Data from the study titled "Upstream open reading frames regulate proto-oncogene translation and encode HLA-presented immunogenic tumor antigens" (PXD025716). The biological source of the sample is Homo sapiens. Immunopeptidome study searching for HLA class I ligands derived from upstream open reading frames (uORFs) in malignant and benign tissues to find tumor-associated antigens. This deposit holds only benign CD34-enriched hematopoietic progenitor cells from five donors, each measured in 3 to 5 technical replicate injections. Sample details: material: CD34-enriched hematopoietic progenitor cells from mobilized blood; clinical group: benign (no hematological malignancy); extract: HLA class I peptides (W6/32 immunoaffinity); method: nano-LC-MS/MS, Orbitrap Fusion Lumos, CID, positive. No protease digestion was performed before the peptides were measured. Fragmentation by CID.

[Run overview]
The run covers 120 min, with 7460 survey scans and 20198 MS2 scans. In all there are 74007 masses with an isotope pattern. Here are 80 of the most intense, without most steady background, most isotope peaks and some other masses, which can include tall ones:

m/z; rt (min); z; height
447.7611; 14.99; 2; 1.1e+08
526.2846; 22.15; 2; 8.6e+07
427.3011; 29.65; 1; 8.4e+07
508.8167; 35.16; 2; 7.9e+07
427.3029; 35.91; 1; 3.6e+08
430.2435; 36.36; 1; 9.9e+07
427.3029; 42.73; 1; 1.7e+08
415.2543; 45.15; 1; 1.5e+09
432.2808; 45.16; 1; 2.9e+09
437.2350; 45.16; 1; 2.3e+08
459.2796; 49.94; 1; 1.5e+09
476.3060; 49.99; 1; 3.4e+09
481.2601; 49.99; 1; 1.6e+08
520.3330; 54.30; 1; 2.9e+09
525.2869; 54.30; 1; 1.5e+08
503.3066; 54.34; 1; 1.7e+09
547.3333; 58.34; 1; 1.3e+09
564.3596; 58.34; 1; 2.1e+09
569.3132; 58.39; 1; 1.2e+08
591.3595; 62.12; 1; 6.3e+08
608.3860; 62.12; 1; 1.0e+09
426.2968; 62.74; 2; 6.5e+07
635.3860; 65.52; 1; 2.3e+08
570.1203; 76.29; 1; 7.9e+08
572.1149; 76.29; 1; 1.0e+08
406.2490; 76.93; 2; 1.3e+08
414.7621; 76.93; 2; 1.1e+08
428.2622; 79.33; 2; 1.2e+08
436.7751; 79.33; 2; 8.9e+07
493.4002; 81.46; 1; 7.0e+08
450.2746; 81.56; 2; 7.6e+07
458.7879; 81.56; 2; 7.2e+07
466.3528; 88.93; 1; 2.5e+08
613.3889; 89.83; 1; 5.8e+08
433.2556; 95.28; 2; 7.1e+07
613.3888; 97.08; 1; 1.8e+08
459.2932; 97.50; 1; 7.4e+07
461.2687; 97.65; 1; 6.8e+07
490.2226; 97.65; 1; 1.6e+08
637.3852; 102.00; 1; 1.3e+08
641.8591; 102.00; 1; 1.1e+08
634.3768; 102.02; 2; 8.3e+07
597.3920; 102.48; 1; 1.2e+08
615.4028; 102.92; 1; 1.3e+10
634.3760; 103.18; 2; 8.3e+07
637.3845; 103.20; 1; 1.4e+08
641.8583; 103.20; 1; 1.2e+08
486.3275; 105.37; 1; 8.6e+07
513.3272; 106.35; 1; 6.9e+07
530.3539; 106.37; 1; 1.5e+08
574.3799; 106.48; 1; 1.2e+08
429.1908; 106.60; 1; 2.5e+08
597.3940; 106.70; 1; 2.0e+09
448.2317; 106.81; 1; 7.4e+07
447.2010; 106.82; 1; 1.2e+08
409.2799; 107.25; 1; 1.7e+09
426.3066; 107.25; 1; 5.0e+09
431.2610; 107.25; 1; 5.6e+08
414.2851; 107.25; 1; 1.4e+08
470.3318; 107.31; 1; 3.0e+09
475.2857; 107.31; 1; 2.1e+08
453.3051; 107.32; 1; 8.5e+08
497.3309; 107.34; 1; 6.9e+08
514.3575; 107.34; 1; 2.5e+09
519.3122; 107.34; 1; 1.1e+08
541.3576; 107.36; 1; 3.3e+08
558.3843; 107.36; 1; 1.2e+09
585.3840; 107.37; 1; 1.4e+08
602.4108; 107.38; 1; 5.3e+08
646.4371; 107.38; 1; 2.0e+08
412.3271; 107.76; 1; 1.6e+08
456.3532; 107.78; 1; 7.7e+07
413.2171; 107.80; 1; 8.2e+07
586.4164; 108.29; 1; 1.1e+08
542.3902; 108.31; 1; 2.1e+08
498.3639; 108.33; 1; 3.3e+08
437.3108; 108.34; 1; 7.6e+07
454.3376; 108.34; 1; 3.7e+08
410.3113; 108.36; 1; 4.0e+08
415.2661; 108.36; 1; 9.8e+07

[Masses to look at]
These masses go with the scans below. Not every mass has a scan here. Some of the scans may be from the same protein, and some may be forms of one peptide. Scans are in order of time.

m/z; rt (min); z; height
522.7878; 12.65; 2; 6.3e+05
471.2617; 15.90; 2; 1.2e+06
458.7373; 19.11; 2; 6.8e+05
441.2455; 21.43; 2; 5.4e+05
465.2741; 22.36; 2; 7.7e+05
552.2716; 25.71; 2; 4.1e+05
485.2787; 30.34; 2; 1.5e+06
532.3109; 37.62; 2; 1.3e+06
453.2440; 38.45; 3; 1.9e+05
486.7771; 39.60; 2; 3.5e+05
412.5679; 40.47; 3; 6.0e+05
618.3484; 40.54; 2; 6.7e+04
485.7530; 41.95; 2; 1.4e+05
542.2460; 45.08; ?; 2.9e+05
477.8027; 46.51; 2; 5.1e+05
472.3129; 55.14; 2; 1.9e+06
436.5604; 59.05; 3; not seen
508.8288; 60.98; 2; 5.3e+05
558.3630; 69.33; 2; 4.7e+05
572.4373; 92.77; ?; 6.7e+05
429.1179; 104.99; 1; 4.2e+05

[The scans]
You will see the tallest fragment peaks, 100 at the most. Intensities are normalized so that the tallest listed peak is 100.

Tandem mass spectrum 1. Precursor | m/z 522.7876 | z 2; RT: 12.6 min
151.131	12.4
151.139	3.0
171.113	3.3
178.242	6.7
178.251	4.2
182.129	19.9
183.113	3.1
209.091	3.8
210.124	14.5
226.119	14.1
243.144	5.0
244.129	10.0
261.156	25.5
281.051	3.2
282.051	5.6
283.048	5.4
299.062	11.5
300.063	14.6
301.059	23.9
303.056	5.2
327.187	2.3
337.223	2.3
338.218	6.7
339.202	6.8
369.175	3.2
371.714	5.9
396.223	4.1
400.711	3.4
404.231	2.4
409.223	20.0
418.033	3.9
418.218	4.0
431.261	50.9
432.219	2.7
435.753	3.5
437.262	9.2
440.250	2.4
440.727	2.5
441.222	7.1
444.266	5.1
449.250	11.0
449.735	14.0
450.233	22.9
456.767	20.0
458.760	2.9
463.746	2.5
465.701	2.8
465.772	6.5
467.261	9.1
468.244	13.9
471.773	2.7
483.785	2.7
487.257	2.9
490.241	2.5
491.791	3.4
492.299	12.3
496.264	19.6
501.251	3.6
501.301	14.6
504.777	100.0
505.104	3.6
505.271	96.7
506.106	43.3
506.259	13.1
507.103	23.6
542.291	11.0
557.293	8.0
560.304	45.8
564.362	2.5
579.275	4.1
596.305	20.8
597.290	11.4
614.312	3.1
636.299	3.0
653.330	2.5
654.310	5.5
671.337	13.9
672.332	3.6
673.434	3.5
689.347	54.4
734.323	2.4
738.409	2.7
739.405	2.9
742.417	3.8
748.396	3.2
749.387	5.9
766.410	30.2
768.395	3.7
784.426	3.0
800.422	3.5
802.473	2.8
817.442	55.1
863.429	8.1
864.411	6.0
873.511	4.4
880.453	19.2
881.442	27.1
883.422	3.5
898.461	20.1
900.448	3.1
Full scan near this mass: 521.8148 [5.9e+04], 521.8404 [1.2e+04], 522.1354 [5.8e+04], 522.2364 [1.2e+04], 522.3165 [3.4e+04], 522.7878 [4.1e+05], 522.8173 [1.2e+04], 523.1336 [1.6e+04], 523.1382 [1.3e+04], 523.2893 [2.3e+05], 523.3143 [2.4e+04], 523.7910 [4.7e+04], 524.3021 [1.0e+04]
Fragment matches:
261.16: y2
431.26: y4
560.30: y5
689.35: y6
817.44: y7
409.22: y7++
458.76: y8++
614.31: b5
671.34: b6
784.43: b7
898.46: b8
449.74: b8++
243.14: y2-H2O
244.13: y2-NH3
542.29: y5-H2O
800.42: y7-NH3
400.71: y7-NH3++
210.12: b2-H2O
338.22: b3-H2O
339.20: b3-NH3
467.26: b4-H2O
468.24: b4-NH3
596.31: b5-H2O
597.29: b5-NH3
653.33: b6-H2O
654.31: b6-NH3
766.41: b7-H2O
880.45: b8-H2O
881.44: b8-NH3
440.73: b8-H2O++
441.22: b8-NH3++
171.11: internal-GI
Sequence: QVKEEGINK (99%)
Source protein: Poly [ADP-ribose] polymerase 1 (PARP1, P09874)

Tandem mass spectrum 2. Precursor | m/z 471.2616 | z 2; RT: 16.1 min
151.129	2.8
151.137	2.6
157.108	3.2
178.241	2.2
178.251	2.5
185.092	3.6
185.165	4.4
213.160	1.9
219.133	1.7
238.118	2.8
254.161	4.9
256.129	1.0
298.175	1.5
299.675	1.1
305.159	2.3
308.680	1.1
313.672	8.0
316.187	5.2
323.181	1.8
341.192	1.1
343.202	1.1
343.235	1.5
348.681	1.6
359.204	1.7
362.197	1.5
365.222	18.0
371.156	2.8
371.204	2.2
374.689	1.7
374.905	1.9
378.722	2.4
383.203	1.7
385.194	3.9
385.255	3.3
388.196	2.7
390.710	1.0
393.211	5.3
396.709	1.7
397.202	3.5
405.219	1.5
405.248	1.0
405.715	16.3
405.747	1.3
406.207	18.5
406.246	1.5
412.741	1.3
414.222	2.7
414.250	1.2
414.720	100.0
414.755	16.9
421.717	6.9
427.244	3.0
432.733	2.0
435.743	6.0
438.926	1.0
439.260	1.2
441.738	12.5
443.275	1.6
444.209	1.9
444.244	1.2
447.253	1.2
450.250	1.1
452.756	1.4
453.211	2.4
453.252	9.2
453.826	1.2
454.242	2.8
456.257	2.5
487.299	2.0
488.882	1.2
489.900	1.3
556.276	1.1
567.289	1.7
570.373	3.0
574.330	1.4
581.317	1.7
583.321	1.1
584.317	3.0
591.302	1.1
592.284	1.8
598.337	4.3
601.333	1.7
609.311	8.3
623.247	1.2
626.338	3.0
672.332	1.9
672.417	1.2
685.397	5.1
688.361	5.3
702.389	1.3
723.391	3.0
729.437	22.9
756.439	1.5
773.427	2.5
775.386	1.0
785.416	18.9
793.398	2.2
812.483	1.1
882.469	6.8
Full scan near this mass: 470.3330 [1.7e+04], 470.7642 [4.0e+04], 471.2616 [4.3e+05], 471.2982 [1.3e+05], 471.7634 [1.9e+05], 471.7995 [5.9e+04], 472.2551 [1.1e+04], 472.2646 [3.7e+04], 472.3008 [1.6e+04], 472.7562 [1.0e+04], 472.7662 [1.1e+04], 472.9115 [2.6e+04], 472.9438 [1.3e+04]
Fragment matches:
219.13: y2
316.19: y3
601.33: y5
688.36: y6
785.42: y7
393.21: y7++
254.16: b2
341.19: b3
626.34: b5
313.67: b5++
723.39: b6
362.20: b6++
405.72: b7++
298.18: y3-H2O
583.32: y5-H2O
323.18: b3-H2O
453.21: b4-NH3
609.31: b5-NH3
305.16: b5-NH3++
793.40: b7-NH3
396.71: b7-H2O++
397.20: b7-NH3++
383.20: internal-ERP
567.29: internal-PSERP
Sequence: RPSERPSL (99%)
Source protein: Serine/threonine-protein kinase pim-3 (PIM3, Q86V86)

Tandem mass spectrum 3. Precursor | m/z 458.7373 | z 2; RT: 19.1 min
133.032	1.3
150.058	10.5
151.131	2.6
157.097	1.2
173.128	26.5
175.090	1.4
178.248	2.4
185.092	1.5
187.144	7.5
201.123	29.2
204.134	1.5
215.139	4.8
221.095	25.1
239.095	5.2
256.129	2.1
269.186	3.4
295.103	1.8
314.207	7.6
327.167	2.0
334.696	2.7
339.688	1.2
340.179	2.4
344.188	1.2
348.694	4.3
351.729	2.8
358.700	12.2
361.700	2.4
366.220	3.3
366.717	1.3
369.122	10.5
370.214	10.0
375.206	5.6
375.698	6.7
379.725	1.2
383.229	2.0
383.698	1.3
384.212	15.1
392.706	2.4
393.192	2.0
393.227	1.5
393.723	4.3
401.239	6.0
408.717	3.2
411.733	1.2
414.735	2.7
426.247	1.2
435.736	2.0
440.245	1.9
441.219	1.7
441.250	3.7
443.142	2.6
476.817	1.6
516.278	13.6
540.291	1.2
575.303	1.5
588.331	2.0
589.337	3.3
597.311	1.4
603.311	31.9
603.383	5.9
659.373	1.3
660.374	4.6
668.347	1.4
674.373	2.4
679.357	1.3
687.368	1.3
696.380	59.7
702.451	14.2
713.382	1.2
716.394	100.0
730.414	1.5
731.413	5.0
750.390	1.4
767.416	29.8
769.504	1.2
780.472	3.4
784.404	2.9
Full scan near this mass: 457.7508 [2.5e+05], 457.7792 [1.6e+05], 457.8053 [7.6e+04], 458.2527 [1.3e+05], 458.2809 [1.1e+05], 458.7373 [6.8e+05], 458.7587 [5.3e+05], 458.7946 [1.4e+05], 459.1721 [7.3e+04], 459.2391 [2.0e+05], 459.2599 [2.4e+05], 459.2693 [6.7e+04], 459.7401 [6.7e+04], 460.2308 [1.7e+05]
Fragment matches:
150.06: y1
221.10: y2
426.25: b4
540.29: b5
597.31: b6
696.38: b7
348.69: b7++
767.42: b8
384.21: b8++
679.36: b7-NH3
339.69: b7-H2O++
340.18: b7-NH3++
750.39: b8-NH3
375.21: b8-H2O++
375.70: b8-NH3++
Sequence: APRTNGVAM (99%)
Source protein: Protein FAM168A (FAM168A, Q92567)
Likely also present: TVISGPGTGK, charge 2, m/z 458.76; its peaks: b2 201.12, y2 204.13, b3 314.21, b4 401.24, y6 516.28, y7 603.31, b8 713.38, y8 716.39

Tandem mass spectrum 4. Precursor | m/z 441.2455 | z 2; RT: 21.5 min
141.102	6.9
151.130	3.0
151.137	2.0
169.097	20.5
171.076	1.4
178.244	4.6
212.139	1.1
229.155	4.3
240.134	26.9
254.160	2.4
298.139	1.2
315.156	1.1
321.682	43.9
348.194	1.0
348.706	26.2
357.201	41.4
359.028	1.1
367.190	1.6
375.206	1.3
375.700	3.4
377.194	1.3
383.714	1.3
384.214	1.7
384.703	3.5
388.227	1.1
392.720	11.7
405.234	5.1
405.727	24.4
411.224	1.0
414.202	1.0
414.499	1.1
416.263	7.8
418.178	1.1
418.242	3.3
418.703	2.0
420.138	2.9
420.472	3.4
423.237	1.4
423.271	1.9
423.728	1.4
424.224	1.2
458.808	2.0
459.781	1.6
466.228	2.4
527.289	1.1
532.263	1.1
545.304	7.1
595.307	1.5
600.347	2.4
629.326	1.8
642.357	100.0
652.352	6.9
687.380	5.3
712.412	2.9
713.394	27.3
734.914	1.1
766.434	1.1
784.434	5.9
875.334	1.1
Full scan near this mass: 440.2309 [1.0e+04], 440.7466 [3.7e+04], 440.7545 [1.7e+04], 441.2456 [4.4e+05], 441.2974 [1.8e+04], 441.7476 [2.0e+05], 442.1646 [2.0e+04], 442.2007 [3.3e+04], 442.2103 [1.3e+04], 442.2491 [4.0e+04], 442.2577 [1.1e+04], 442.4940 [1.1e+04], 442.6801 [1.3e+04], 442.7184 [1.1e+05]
Fragment matches:
416.26: y4
545.30: y5
642.36: y6
321.68: y6++
713.39: y7
357.20: y7++
405.73: y8++
169.10: b2
240.13: b3
466.23: b5
375.70: b8++
527.29: y5-H2O
348.19: y7-H2O++
141.10: a2
212.14: a3
298.14: internal-APE
Sequence: APAPEGRAL (99%)
Source protein: Zinc finger protein 428 (ZNF428, Q96B54)

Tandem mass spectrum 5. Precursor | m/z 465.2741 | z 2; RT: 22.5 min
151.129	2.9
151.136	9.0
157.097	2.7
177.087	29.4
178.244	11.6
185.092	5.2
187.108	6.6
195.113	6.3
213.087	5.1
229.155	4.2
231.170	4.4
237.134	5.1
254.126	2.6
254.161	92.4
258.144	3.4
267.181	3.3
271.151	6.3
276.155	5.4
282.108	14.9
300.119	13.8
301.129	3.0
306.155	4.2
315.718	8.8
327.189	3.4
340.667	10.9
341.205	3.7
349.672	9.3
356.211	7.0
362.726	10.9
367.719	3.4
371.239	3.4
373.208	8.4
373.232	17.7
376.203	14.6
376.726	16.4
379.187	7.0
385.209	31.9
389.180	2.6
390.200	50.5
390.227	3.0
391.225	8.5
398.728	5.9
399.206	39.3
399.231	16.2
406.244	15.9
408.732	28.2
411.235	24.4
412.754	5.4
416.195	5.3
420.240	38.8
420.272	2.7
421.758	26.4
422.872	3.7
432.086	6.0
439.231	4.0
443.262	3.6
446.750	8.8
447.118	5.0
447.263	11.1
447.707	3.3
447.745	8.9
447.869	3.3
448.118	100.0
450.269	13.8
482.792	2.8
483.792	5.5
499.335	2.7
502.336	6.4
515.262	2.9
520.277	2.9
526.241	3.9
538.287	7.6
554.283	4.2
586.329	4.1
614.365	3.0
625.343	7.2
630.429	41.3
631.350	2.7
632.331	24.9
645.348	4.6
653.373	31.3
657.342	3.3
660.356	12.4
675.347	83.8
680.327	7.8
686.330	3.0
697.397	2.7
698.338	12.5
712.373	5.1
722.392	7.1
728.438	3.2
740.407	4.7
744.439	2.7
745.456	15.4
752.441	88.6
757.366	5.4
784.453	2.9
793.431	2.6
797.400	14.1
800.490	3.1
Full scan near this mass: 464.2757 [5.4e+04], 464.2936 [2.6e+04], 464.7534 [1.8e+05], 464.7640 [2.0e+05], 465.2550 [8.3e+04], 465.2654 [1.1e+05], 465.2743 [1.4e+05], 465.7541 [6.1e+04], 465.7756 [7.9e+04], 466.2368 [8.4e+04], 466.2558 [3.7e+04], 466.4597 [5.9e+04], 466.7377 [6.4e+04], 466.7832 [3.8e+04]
Fragment matches:
502.34: y4
630.43: y5
315.72: y5++
745.46: y6
373.23: y6++
421.76: y7++
185.09: b2
300.12: b3
697.40: b6
412.75: y7-H2O++
282.11: b3-H2O
157.10: a2
Sequence: SPDKRLTL (90%)
Source protein: Forkhead box protein O3 (FOXO3, O43524)
Likely also present: RPHYGSVL, charge 2, m/z 464.75; its peaks: y2 231.17, b2 254.16, y5 538.29, b4 554.28, y6 675.35, b6 698.34, b7 797.40

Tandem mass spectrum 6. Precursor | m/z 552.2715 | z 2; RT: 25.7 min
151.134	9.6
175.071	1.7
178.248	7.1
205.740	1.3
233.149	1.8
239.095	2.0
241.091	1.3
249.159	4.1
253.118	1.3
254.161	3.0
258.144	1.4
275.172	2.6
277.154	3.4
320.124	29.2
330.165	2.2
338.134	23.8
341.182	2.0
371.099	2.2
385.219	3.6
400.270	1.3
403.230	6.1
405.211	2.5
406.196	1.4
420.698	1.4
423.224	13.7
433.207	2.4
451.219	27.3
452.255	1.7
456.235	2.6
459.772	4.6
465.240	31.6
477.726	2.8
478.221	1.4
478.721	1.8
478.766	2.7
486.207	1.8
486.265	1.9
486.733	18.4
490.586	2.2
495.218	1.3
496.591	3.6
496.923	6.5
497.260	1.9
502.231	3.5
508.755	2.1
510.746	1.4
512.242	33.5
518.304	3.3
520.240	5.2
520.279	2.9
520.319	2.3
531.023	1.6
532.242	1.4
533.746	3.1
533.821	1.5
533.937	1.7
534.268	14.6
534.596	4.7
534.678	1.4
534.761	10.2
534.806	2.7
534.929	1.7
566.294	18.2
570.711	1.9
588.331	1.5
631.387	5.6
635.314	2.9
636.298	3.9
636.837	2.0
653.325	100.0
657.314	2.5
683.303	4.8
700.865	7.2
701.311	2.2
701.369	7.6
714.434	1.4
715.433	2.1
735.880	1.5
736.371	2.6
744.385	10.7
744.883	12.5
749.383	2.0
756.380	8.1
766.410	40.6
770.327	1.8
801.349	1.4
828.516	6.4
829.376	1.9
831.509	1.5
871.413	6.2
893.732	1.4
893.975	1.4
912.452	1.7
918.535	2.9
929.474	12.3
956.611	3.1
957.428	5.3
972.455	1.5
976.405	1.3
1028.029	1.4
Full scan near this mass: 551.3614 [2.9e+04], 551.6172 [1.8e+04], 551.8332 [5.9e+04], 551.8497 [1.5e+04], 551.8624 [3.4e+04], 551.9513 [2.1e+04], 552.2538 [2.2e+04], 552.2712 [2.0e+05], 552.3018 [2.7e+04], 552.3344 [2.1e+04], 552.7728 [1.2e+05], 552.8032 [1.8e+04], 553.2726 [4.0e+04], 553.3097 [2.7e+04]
Fragment matches:
275.17: y2
403.23: y3
566.29: y4
653.33: y5
766.41: y6
929.47: y7
465.24: y7++
508.76: y8++
175.07: b2
338.13: b3
451.22: b4
701.31: b6
829.38: b7
957.43: b8
258.14: y2-NH3
385.22: y3-H2O
635.31: y5-H2O
636.30: y5-NH3
749.38: y6-NH3
912.45: y7-NH3
456.24: y7-H2O++
320.12: b3-H2O
433.21: b4-H2O
520.24: b5-H2O
683.30: b6-H2O
423.22: a4
249.16: internal-YI-CO
277.15: internal-YI
Sequence: SSYISYQQK (99%)
Source protein: CD99 antigen-like protein 2 (CD99L2, Q8TCZ2)
Likely also present: ALSSIISRQK, charge 2, m/z 551.83; its peaks: y4 518.30, y5 631.39, y7 831.51, y8 918.54

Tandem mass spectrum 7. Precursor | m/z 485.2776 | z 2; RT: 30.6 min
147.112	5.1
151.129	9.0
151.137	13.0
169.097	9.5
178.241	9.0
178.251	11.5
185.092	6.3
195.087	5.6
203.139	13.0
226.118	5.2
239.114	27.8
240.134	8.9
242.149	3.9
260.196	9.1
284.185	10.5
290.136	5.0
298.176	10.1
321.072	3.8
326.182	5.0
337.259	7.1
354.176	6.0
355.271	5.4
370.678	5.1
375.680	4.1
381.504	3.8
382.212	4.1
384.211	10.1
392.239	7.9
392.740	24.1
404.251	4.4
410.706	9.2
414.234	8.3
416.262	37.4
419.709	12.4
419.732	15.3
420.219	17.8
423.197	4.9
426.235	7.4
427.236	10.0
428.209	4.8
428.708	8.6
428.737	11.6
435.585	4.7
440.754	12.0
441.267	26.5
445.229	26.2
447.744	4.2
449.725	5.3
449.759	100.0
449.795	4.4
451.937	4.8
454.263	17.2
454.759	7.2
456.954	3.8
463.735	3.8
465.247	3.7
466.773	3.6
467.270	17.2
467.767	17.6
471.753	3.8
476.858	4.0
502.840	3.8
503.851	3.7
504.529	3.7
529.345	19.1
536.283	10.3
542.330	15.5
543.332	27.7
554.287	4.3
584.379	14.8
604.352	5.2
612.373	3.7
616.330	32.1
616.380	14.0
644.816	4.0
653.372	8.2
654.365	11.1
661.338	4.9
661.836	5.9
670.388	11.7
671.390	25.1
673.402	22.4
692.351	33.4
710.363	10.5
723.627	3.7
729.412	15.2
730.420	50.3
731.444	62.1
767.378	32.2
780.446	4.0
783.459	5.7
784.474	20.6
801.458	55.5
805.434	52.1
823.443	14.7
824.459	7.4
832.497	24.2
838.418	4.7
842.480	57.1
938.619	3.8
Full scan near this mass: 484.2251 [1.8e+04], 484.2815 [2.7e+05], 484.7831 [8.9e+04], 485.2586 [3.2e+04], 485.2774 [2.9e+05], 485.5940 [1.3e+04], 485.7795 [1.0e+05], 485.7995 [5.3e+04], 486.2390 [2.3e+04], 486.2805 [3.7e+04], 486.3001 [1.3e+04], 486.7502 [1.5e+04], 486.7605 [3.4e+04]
Fragment matches:
203.14: y2
416.26: y4
529.35: y5
616.38: y6
673.40: y7
730.42: y8
801.46: y9
449.76: y10++
169.10: b2
240.13: b3
354.18: b5
384.21: b9++
419.73: b10++
440.75: y10-H2O++
423.20: b6-H2O
536.28: b7-H2O
326.18: a5
226.12: internal-PAG
Sequence: APAGGSLGRAL (99%)
Source protein: Large subunit GTPase 1 homolog (LSG1, Q9H089)
Likely also present: HTFGGPLLK, charge 2, m/z 485.28; its peaks: y1 147.11, b2 239.11, y2 260.20, y6 584.38, b7 710.36, y7 731.44, b8 823.44, y8 832.50

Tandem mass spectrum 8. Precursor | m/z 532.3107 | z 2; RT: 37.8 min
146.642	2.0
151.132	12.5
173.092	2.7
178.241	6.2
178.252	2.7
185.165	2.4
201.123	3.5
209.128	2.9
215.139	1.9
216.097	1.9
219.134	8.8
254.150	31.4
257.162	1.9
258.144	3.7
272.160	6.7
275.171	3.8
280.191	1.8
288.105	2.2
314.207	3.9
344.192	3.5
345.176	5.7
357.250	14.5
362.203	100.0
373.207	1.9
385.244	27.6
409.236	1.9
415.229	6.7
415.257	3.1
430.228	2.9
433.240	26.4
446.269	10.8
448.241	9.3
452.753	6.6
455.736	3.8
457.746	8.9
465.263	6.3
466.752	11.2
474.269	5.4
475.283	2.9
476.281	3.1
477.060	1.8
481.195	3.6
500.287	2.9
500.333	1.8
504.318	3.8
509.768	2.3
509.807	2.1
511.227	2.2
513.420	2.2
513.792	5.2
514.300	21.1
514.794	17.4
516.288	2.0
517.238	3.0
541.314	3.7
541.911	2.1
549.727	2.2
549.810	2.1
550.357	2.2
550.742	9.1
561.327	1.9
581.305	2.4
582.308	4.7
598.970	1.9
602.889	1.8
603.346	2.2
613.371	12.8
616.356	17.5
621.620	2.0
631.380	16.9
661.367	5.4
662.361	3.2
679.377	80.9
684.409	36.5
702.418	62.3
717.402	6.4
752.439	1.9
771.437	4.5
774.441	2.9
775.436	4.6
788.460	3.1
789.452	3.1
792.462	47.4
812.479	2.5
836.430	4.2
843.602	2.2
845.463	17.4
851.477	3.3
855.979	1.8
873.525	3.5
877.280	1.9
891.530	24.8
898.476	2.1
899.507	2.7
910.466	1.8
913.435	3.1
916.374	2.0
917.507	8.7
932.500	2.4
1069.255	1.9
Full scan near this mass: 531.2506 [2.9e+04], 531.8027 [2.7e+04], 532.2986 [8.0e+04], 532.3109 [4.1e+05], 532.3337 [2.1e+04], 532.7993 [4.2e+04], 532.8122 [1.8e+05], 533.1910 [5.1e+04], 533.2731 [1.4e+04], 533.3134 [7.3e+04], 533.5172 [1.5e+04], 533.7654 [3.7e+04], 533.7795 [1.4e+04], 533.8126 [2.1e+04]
Fragment matches:
275.17: y2
362.20: y3
433.24: y4
679.38: y6
792.46: y7
891.53: y8
446.27: y8++
173.09: b2
272.16: b3
385.24: b4
631.38: b6
702.42: b7
789.45: b8
917.51: b9
257.16: y2-H2O
258.14: y2-NH3
344.19: y3-H2O
345.18: y3-NH3
415.23: y4-H2O
661.37: y6-H2O
775.44: y7-NH3
873.53: y8-H2O
254.15: b3-H2O
514.30: b5-H2O
613.37: b6-H2O
684.41: b7-H2O
771.44: b8-H2O
357.25: a4
201.12: internal-TV
216.10: internal-SQ
314.21: internal-TVI
Sequence: ATVIFVASQK (99%)
Source protein: Integrator complex subunit 7 (INTS7, Q9NVH2)

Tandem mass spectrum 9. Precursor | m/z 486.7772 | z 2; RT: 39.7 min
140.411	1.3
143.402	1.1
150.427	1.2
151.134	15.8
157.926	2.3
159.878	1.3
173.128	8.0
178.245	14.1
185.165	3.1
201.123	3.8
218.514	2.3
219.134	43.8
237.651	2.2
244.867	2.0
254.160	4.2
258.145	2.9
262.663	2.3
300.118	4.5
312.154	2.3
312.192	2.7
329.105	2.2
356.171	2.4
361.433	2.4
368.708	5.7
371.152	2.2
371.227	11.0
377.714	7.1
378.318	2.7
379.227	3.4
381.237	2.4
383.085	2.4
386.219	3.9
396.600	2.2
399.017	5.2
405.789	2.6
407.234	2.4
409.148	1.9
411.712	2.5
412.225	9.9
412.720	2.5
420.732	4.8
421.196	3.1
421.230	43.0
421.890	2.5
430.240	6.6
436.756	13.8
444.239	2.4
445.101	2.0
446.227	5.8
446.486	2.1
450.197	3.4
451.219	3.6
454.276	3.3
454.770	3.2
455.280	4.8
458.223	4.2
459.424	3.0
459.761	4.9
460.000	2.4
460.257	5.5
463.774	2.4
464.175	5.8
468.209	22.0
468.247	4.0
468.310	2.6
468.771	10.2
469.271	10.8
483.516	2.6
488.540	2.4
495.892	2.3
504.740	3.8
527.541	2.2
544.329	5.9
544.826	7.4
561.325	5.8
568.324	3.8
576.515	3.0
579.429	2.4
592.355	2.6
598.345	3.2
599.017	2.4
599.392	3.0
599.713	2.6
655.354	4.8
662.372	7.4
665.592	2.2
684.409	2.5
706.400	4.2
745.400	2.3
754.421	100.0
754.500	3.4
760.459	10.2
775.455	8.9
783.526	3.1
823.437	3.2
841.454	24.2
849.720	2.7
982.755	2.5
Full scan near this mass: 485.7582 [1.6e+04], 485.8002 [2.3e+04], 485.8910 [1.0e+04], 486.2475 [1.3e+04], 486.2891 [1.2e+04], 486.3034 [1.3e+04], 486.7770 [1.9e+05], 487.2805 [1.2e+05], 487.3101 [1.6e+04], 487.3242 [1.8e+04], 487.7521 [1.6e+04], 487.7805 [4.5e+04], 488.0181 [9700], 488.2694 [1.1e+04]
Fragment matches:
219.13: y2
254.16: b2
454.28: b4
568.32: b5
655.35: b6
754.42: b7
377.71: b7++
841.45: b8
421.23: b8++
201.12: y2-H2O
368.71: b7-H2O++
823.44: b8-H2O
412.23: b8-H2O++
412.72: b8-NH3++
Sequence: RPSLNSVSL (98%)
Source protein: Rho GTPase-activating protein 7 (DLC1, Q96QB1)

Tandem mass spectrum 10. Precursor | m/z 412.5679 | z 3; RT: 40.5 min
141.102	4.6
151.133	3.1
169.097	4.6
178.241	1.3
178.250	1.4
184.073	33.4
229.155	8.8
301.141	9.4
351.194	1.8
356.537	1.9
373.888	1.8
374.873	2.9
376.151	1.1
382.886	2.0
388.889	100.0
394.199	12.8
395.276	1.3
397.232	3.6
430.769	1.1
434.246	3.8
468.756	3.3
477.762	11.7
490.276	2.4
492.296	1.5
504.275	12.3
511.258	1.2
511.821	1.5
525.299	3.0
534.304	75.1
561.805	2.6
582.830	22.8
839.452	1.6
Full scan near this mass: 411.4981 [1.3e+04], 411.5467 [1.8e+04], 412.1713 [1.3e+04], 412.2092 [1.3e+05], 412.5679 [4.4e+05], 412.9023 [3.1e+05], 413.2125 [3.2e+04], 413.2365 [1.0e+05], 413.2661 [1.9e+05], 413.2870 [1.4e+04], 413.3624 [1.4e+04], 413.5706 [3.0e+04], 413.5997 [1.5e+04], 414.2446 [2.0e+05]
Fragment matches:
229.16: y2
434.25: y7++
477.76: y8++
534.30: y9++
356.54: y9+++
582.83: y10++
388.89: y10+++
169.10: b2
504.28: b9++
468.76: y8-H2O++
525.30: y9-H2O++
141.10: a2
Sequence: APLSPRTFHPL (99%)
Source protein: Coagulation factor V (F5, P12259)

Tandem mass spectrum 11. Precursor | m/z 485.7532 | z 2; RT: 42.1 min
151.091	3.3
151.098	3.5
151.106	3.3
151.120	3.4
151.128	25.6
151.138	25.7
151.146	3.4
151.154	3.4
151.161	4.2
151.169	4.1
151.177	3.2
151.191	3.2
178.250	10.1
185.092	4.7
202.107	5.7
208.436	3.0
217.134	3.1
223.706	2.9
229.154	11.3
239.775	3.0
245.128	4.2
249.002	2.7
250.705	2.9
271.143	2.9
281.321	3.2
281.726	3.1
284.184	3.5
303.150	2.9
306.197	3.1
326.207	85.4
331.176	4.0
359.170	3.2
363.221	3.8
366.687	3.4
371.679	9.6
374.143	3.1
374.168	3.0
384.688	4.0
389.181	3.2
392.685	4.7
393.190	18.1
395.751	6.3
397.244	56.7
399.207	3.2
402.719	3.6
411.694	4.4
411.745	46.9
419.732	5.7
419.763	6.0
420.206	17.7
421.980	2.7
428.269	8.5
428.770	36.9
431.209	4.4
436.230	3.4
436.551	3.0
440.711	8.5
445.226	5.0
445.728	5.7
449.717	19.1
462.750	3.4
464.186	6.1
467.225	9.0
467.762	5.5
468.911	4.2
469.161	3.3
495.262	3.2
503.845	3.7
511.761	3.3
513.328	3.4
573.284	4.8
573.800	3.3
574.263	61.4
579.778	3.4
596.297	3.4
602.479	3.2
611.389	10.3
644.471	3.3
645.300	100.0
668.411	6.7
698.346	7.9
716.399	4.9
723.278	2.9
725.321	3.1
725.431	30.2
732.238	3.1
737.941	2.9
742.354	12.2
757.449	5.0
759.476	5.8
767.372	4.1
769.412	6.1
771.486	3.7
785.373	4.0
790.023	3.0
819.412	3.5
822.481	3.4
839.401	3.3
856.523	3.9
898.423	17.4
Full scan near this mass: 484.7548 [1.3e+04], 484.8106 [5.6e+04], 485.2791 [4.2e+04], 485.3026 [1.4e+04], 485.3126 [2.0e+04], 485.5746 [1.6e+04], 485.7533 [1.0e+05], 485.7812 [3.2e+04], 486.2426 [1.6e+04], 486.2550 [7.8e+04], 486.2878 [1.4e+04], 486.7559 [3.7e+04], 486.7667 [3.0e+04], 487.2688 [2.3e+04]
Fragment matches:
229.15: y2
326.21: y3
397.24: y4
389.18: b3
574.26: b5
645.30: b6
742.35: b7
839.40: b8
725.32: b7-NH3
Sequence: YPQGQAPPL (98%)
Source protein: Protein transport protein Sec24C (SEC24C, P53992)

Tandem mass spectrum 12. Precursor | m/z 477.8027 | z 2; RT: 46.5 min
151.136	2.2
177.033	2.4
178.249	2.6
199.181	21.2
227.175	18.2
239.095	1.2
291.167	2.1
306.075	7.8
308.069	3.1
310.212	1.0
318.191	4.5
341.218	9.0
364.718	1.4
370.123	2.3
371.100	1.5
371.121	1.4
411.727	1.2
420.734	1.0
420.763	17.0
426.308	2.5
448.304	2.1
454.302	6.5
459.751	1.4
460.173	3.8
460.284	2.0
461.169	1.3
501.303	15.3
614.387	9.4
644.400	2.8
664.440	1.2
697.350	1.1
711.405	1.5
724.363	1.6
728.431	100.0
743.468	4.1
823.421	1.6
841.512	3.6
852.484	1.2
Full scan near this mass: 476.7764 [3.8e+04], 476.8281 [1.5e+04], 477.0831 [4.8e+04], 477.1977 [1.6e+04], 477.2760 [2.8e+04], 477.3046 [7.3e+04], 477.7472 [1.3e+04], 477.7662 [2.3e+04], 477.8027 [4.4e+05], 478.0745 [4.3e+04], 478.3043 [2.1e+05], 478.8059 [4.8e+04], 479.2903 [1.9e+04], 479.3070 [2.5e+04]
Fragment matches:
291.17: y3
501.30: y5
614.39: y6
728.43: y7
364.72: y7++
841.51: y8
227.18: b2
341.22: b3
454.30: b4
664.44: b6
711.41: y7-NH3
199.18: a2
426.31: a4
Sequence: IINLPIGSK (99%)
Source protein: Ensconsin (MAP7, Q14244)

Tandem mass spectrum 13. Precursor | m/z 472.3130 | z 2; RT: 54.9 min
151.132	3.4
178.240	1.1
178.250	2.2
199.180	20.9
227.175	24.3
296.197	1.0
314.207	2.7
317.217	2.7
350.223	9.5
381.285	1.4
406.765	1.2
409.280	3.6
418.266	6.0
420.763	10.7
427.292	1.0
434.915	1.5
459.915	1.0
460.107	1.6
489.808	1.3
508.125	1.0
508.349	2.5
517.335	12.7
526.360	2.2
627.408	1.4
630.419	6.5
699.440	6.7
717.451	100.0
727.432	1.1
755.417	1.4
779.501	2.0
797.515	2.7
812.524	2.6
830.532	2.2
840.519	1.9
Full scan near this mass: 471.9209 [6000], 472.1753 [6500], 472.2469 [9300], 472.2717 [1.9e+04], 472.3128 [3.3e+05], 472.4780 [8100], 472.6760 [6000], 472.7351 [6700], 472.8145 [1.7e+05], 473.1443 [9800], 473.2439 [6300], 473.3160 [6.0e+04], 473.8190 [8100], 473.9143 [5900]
Fragment matches:
317.22: y3
517.34: y5
630.42: y6
717.45: y7
830.53: y8
227.18: b2
314.21: b3
427.29: b4
627.41: b6
797.52: b8
699.44: y7-H2O
350.22: y7-H2O++
812.52: y8-H2O
406.77: y8-H2O++
296.20: b3-H2O
409.28: b4-H2O
779.50: b8-H2O
199.18: a2
Sequence: LLSISLLGK (99%)
Source protein: Transmembrane protein 94 (TMEM94, Q12767)

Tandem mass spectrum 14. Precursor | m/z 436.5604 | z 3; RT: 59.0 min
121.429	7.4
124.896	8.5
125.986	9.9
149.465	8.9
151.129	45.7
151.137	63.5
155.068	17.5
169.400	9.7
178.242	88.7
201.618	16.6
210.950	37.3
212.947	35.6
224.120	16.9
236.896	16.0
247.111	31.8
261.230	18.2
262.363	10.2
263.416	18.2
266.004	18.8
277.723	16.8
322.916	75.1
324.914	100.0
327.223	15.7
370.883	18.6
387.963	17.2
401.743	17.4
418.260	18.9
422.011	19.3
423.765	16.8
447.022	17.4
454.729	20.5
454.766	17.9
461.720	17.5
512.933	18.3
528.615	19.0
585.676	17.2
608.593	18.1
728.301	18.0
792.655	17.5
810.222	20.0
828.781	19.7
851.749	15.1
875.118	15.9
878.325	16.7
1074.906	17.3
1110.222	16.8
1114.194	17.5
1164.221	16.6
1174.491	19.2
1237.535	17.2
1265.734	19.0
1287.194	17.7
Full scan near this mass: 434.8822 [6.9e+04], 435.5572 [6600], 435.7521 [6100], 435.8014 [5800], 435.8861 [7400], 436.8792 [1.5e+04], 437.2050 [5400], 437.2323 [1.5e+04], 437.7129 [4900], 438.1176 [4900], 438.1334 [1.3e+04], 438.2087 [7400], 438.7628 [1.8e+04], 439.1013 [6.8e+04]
Fragment matches: -
Sequence: no reliable match

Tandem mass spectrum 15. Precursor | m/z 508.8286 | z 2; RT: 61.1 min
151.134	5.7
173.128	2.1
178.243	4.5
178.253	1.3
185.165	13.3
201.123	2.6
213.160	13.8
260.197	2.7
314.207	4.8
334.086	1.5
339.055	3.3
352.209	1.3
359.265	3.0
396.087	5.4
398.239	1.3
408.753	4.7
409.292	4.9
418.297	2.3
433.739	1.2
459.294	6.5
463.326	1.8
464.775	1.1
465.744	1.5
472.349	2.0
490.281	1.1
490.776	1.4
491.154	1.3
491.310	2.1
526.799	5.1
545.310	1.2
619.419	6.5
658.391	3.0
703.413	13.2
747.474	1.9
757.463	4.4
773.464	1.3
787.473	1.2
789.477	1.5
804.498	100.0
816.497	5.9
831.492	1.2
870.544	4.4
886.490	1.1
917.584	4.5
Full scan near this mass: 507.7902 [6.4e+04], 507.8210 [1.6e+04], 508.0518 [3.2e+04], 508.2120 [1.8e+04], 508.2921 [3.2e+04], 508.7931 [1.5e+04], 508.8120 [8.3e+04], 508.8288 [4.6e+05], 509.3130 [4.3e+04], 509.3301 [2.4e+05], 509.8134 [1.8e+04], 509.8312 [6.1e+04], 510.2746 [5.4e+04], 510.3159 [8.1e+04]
Fragment matches:
260.20: y2
359.27: y3
472.35: y4
619.42: y5
747.47: y6
804.50: y7
917.58: y8
459.29: y8++
213.16: b2
398.24: b4
545.31: b5
658.39: b6
757.46: b7
870.54: b8
787.47: y7-NH3
185.17: a2
Sequence: VLGQFLVLK (99%)
Source protein: Barrier-to-autointegration factor (BANF1, O75531)

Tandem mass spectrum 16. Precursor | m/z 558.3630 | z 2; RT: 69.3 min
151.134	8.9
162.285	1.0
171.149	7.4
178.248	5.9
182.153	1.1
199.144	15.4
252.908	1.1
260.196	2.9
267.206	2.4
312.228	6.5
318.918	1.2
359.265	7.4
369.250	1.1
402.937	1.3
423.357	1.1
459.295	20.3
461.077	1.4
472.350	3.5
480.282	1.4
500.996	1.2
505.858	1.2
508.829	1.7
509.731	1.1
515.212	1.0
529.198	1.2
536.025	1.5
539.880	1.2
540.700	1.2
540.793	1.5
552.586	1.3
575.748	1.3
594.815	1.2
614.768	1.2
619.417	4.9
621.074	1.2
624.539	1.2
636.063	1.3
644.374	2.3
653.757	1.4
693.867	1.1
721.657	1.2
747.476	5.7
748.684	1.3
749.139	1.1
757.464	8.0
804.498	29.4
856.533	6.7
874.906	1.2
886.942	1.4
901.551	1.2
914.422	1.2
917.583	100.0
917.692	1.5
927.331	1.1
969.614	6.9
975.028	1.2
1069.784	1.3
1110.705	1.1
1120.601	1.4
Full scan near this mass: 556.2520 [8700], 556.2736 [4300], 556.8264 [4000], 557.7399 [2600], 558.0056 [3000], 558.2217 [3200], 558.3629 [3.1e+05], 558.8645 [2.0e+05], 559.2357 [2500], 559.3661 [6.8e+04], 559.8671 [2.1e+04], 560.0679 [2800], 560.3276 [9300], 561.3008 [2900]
Relative to scan 15, this peptide measures about 99.07 Da heavier. Shared peaks include that scan's y2, y3, y4, y5, y6, y7, y8 and y8++. Shifted by that mass: that scan's b2 to 312.23 (b3 here), b5 to 644.37 (b6 here), b6 to 757.46 (b7 here), b7 to 856.53 (b8 here), b8 to 969.61 (b9 here).
Fragment matches:
260.20: y2
359.27: y3
472.35: y4
619.42: y5
747.48: y6
804.50: y7
917.58: y8
459.30: y8++
508.83: y9++
199.14: b2
312.23: b3
369.25: b4
644.37: b6
757.46: b7
856.53: b8
969.61: b9
480.28: b5-NH3
171.15: a2
Sequence: VVLGQFLVLK (99%)
Source protein: Barrier-to-autointegration factor (BANF1, O75531)

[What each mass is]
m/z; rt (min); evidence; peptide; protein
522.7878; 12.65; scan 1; QVKEEGINK; PARP1
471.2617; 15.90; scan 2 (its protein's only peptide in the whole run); RPSERPSL; PIM3 (rests on one peptide)
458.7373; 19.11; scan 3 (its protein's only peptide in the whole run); APRTNGVAM; FAM168A (rests on one peptide)
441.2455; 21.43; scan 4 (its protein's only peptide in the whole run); APAPEGRAL; ZNF428 (rests on one peptide)
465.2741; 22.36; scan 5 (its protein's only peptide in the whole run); SPDKRLTL; FOXO3 (rests on one peptide)
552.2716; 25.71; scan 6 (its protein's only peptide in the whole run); SSYISYQQK; CD99L2 (rests on one peptide)
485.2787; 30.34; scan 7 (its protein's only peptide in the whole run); APAGGSLGRAL; LSG1 (rests on one peptide)
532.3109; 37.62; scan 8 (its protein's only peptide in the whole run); ATVIFVASQK; INTS7 (rests on one peptide)
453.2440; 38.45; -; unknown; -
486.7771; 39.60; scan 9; RPSLNSVSL; DLC1
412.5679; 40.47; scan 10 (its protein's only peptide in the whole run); APLSPRTFHPL; F5 (rests on one peptide)
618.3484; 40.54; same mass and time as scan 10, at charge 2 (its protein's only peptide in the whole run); APLSPRTFHPL; F5 (rests on one peptide)
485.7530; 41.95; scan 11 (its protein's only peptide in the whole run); YPQGQAPPL; SEC24C (rests on one peptide)
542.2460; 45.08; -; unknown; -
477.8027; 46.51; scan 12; IINLPIGSK; MAP7
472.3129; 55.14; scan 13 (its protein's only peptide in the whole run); LLSISLLGK; TMEM94 (rests on one peptide)
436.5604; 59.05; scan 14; unknown; -
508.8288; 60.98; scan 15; VLGQFLVLK; BANF1
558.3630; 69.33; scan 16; VVLGQFLVLK; BANF1
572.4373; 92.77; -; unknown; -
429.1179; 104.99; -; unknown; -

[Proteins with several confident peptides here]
- Scans 15 and 16: 2 peptides of Barrier-to-autointegration factor (BANF1, O75531). These scans cover residues 44-53 of its 89 residues.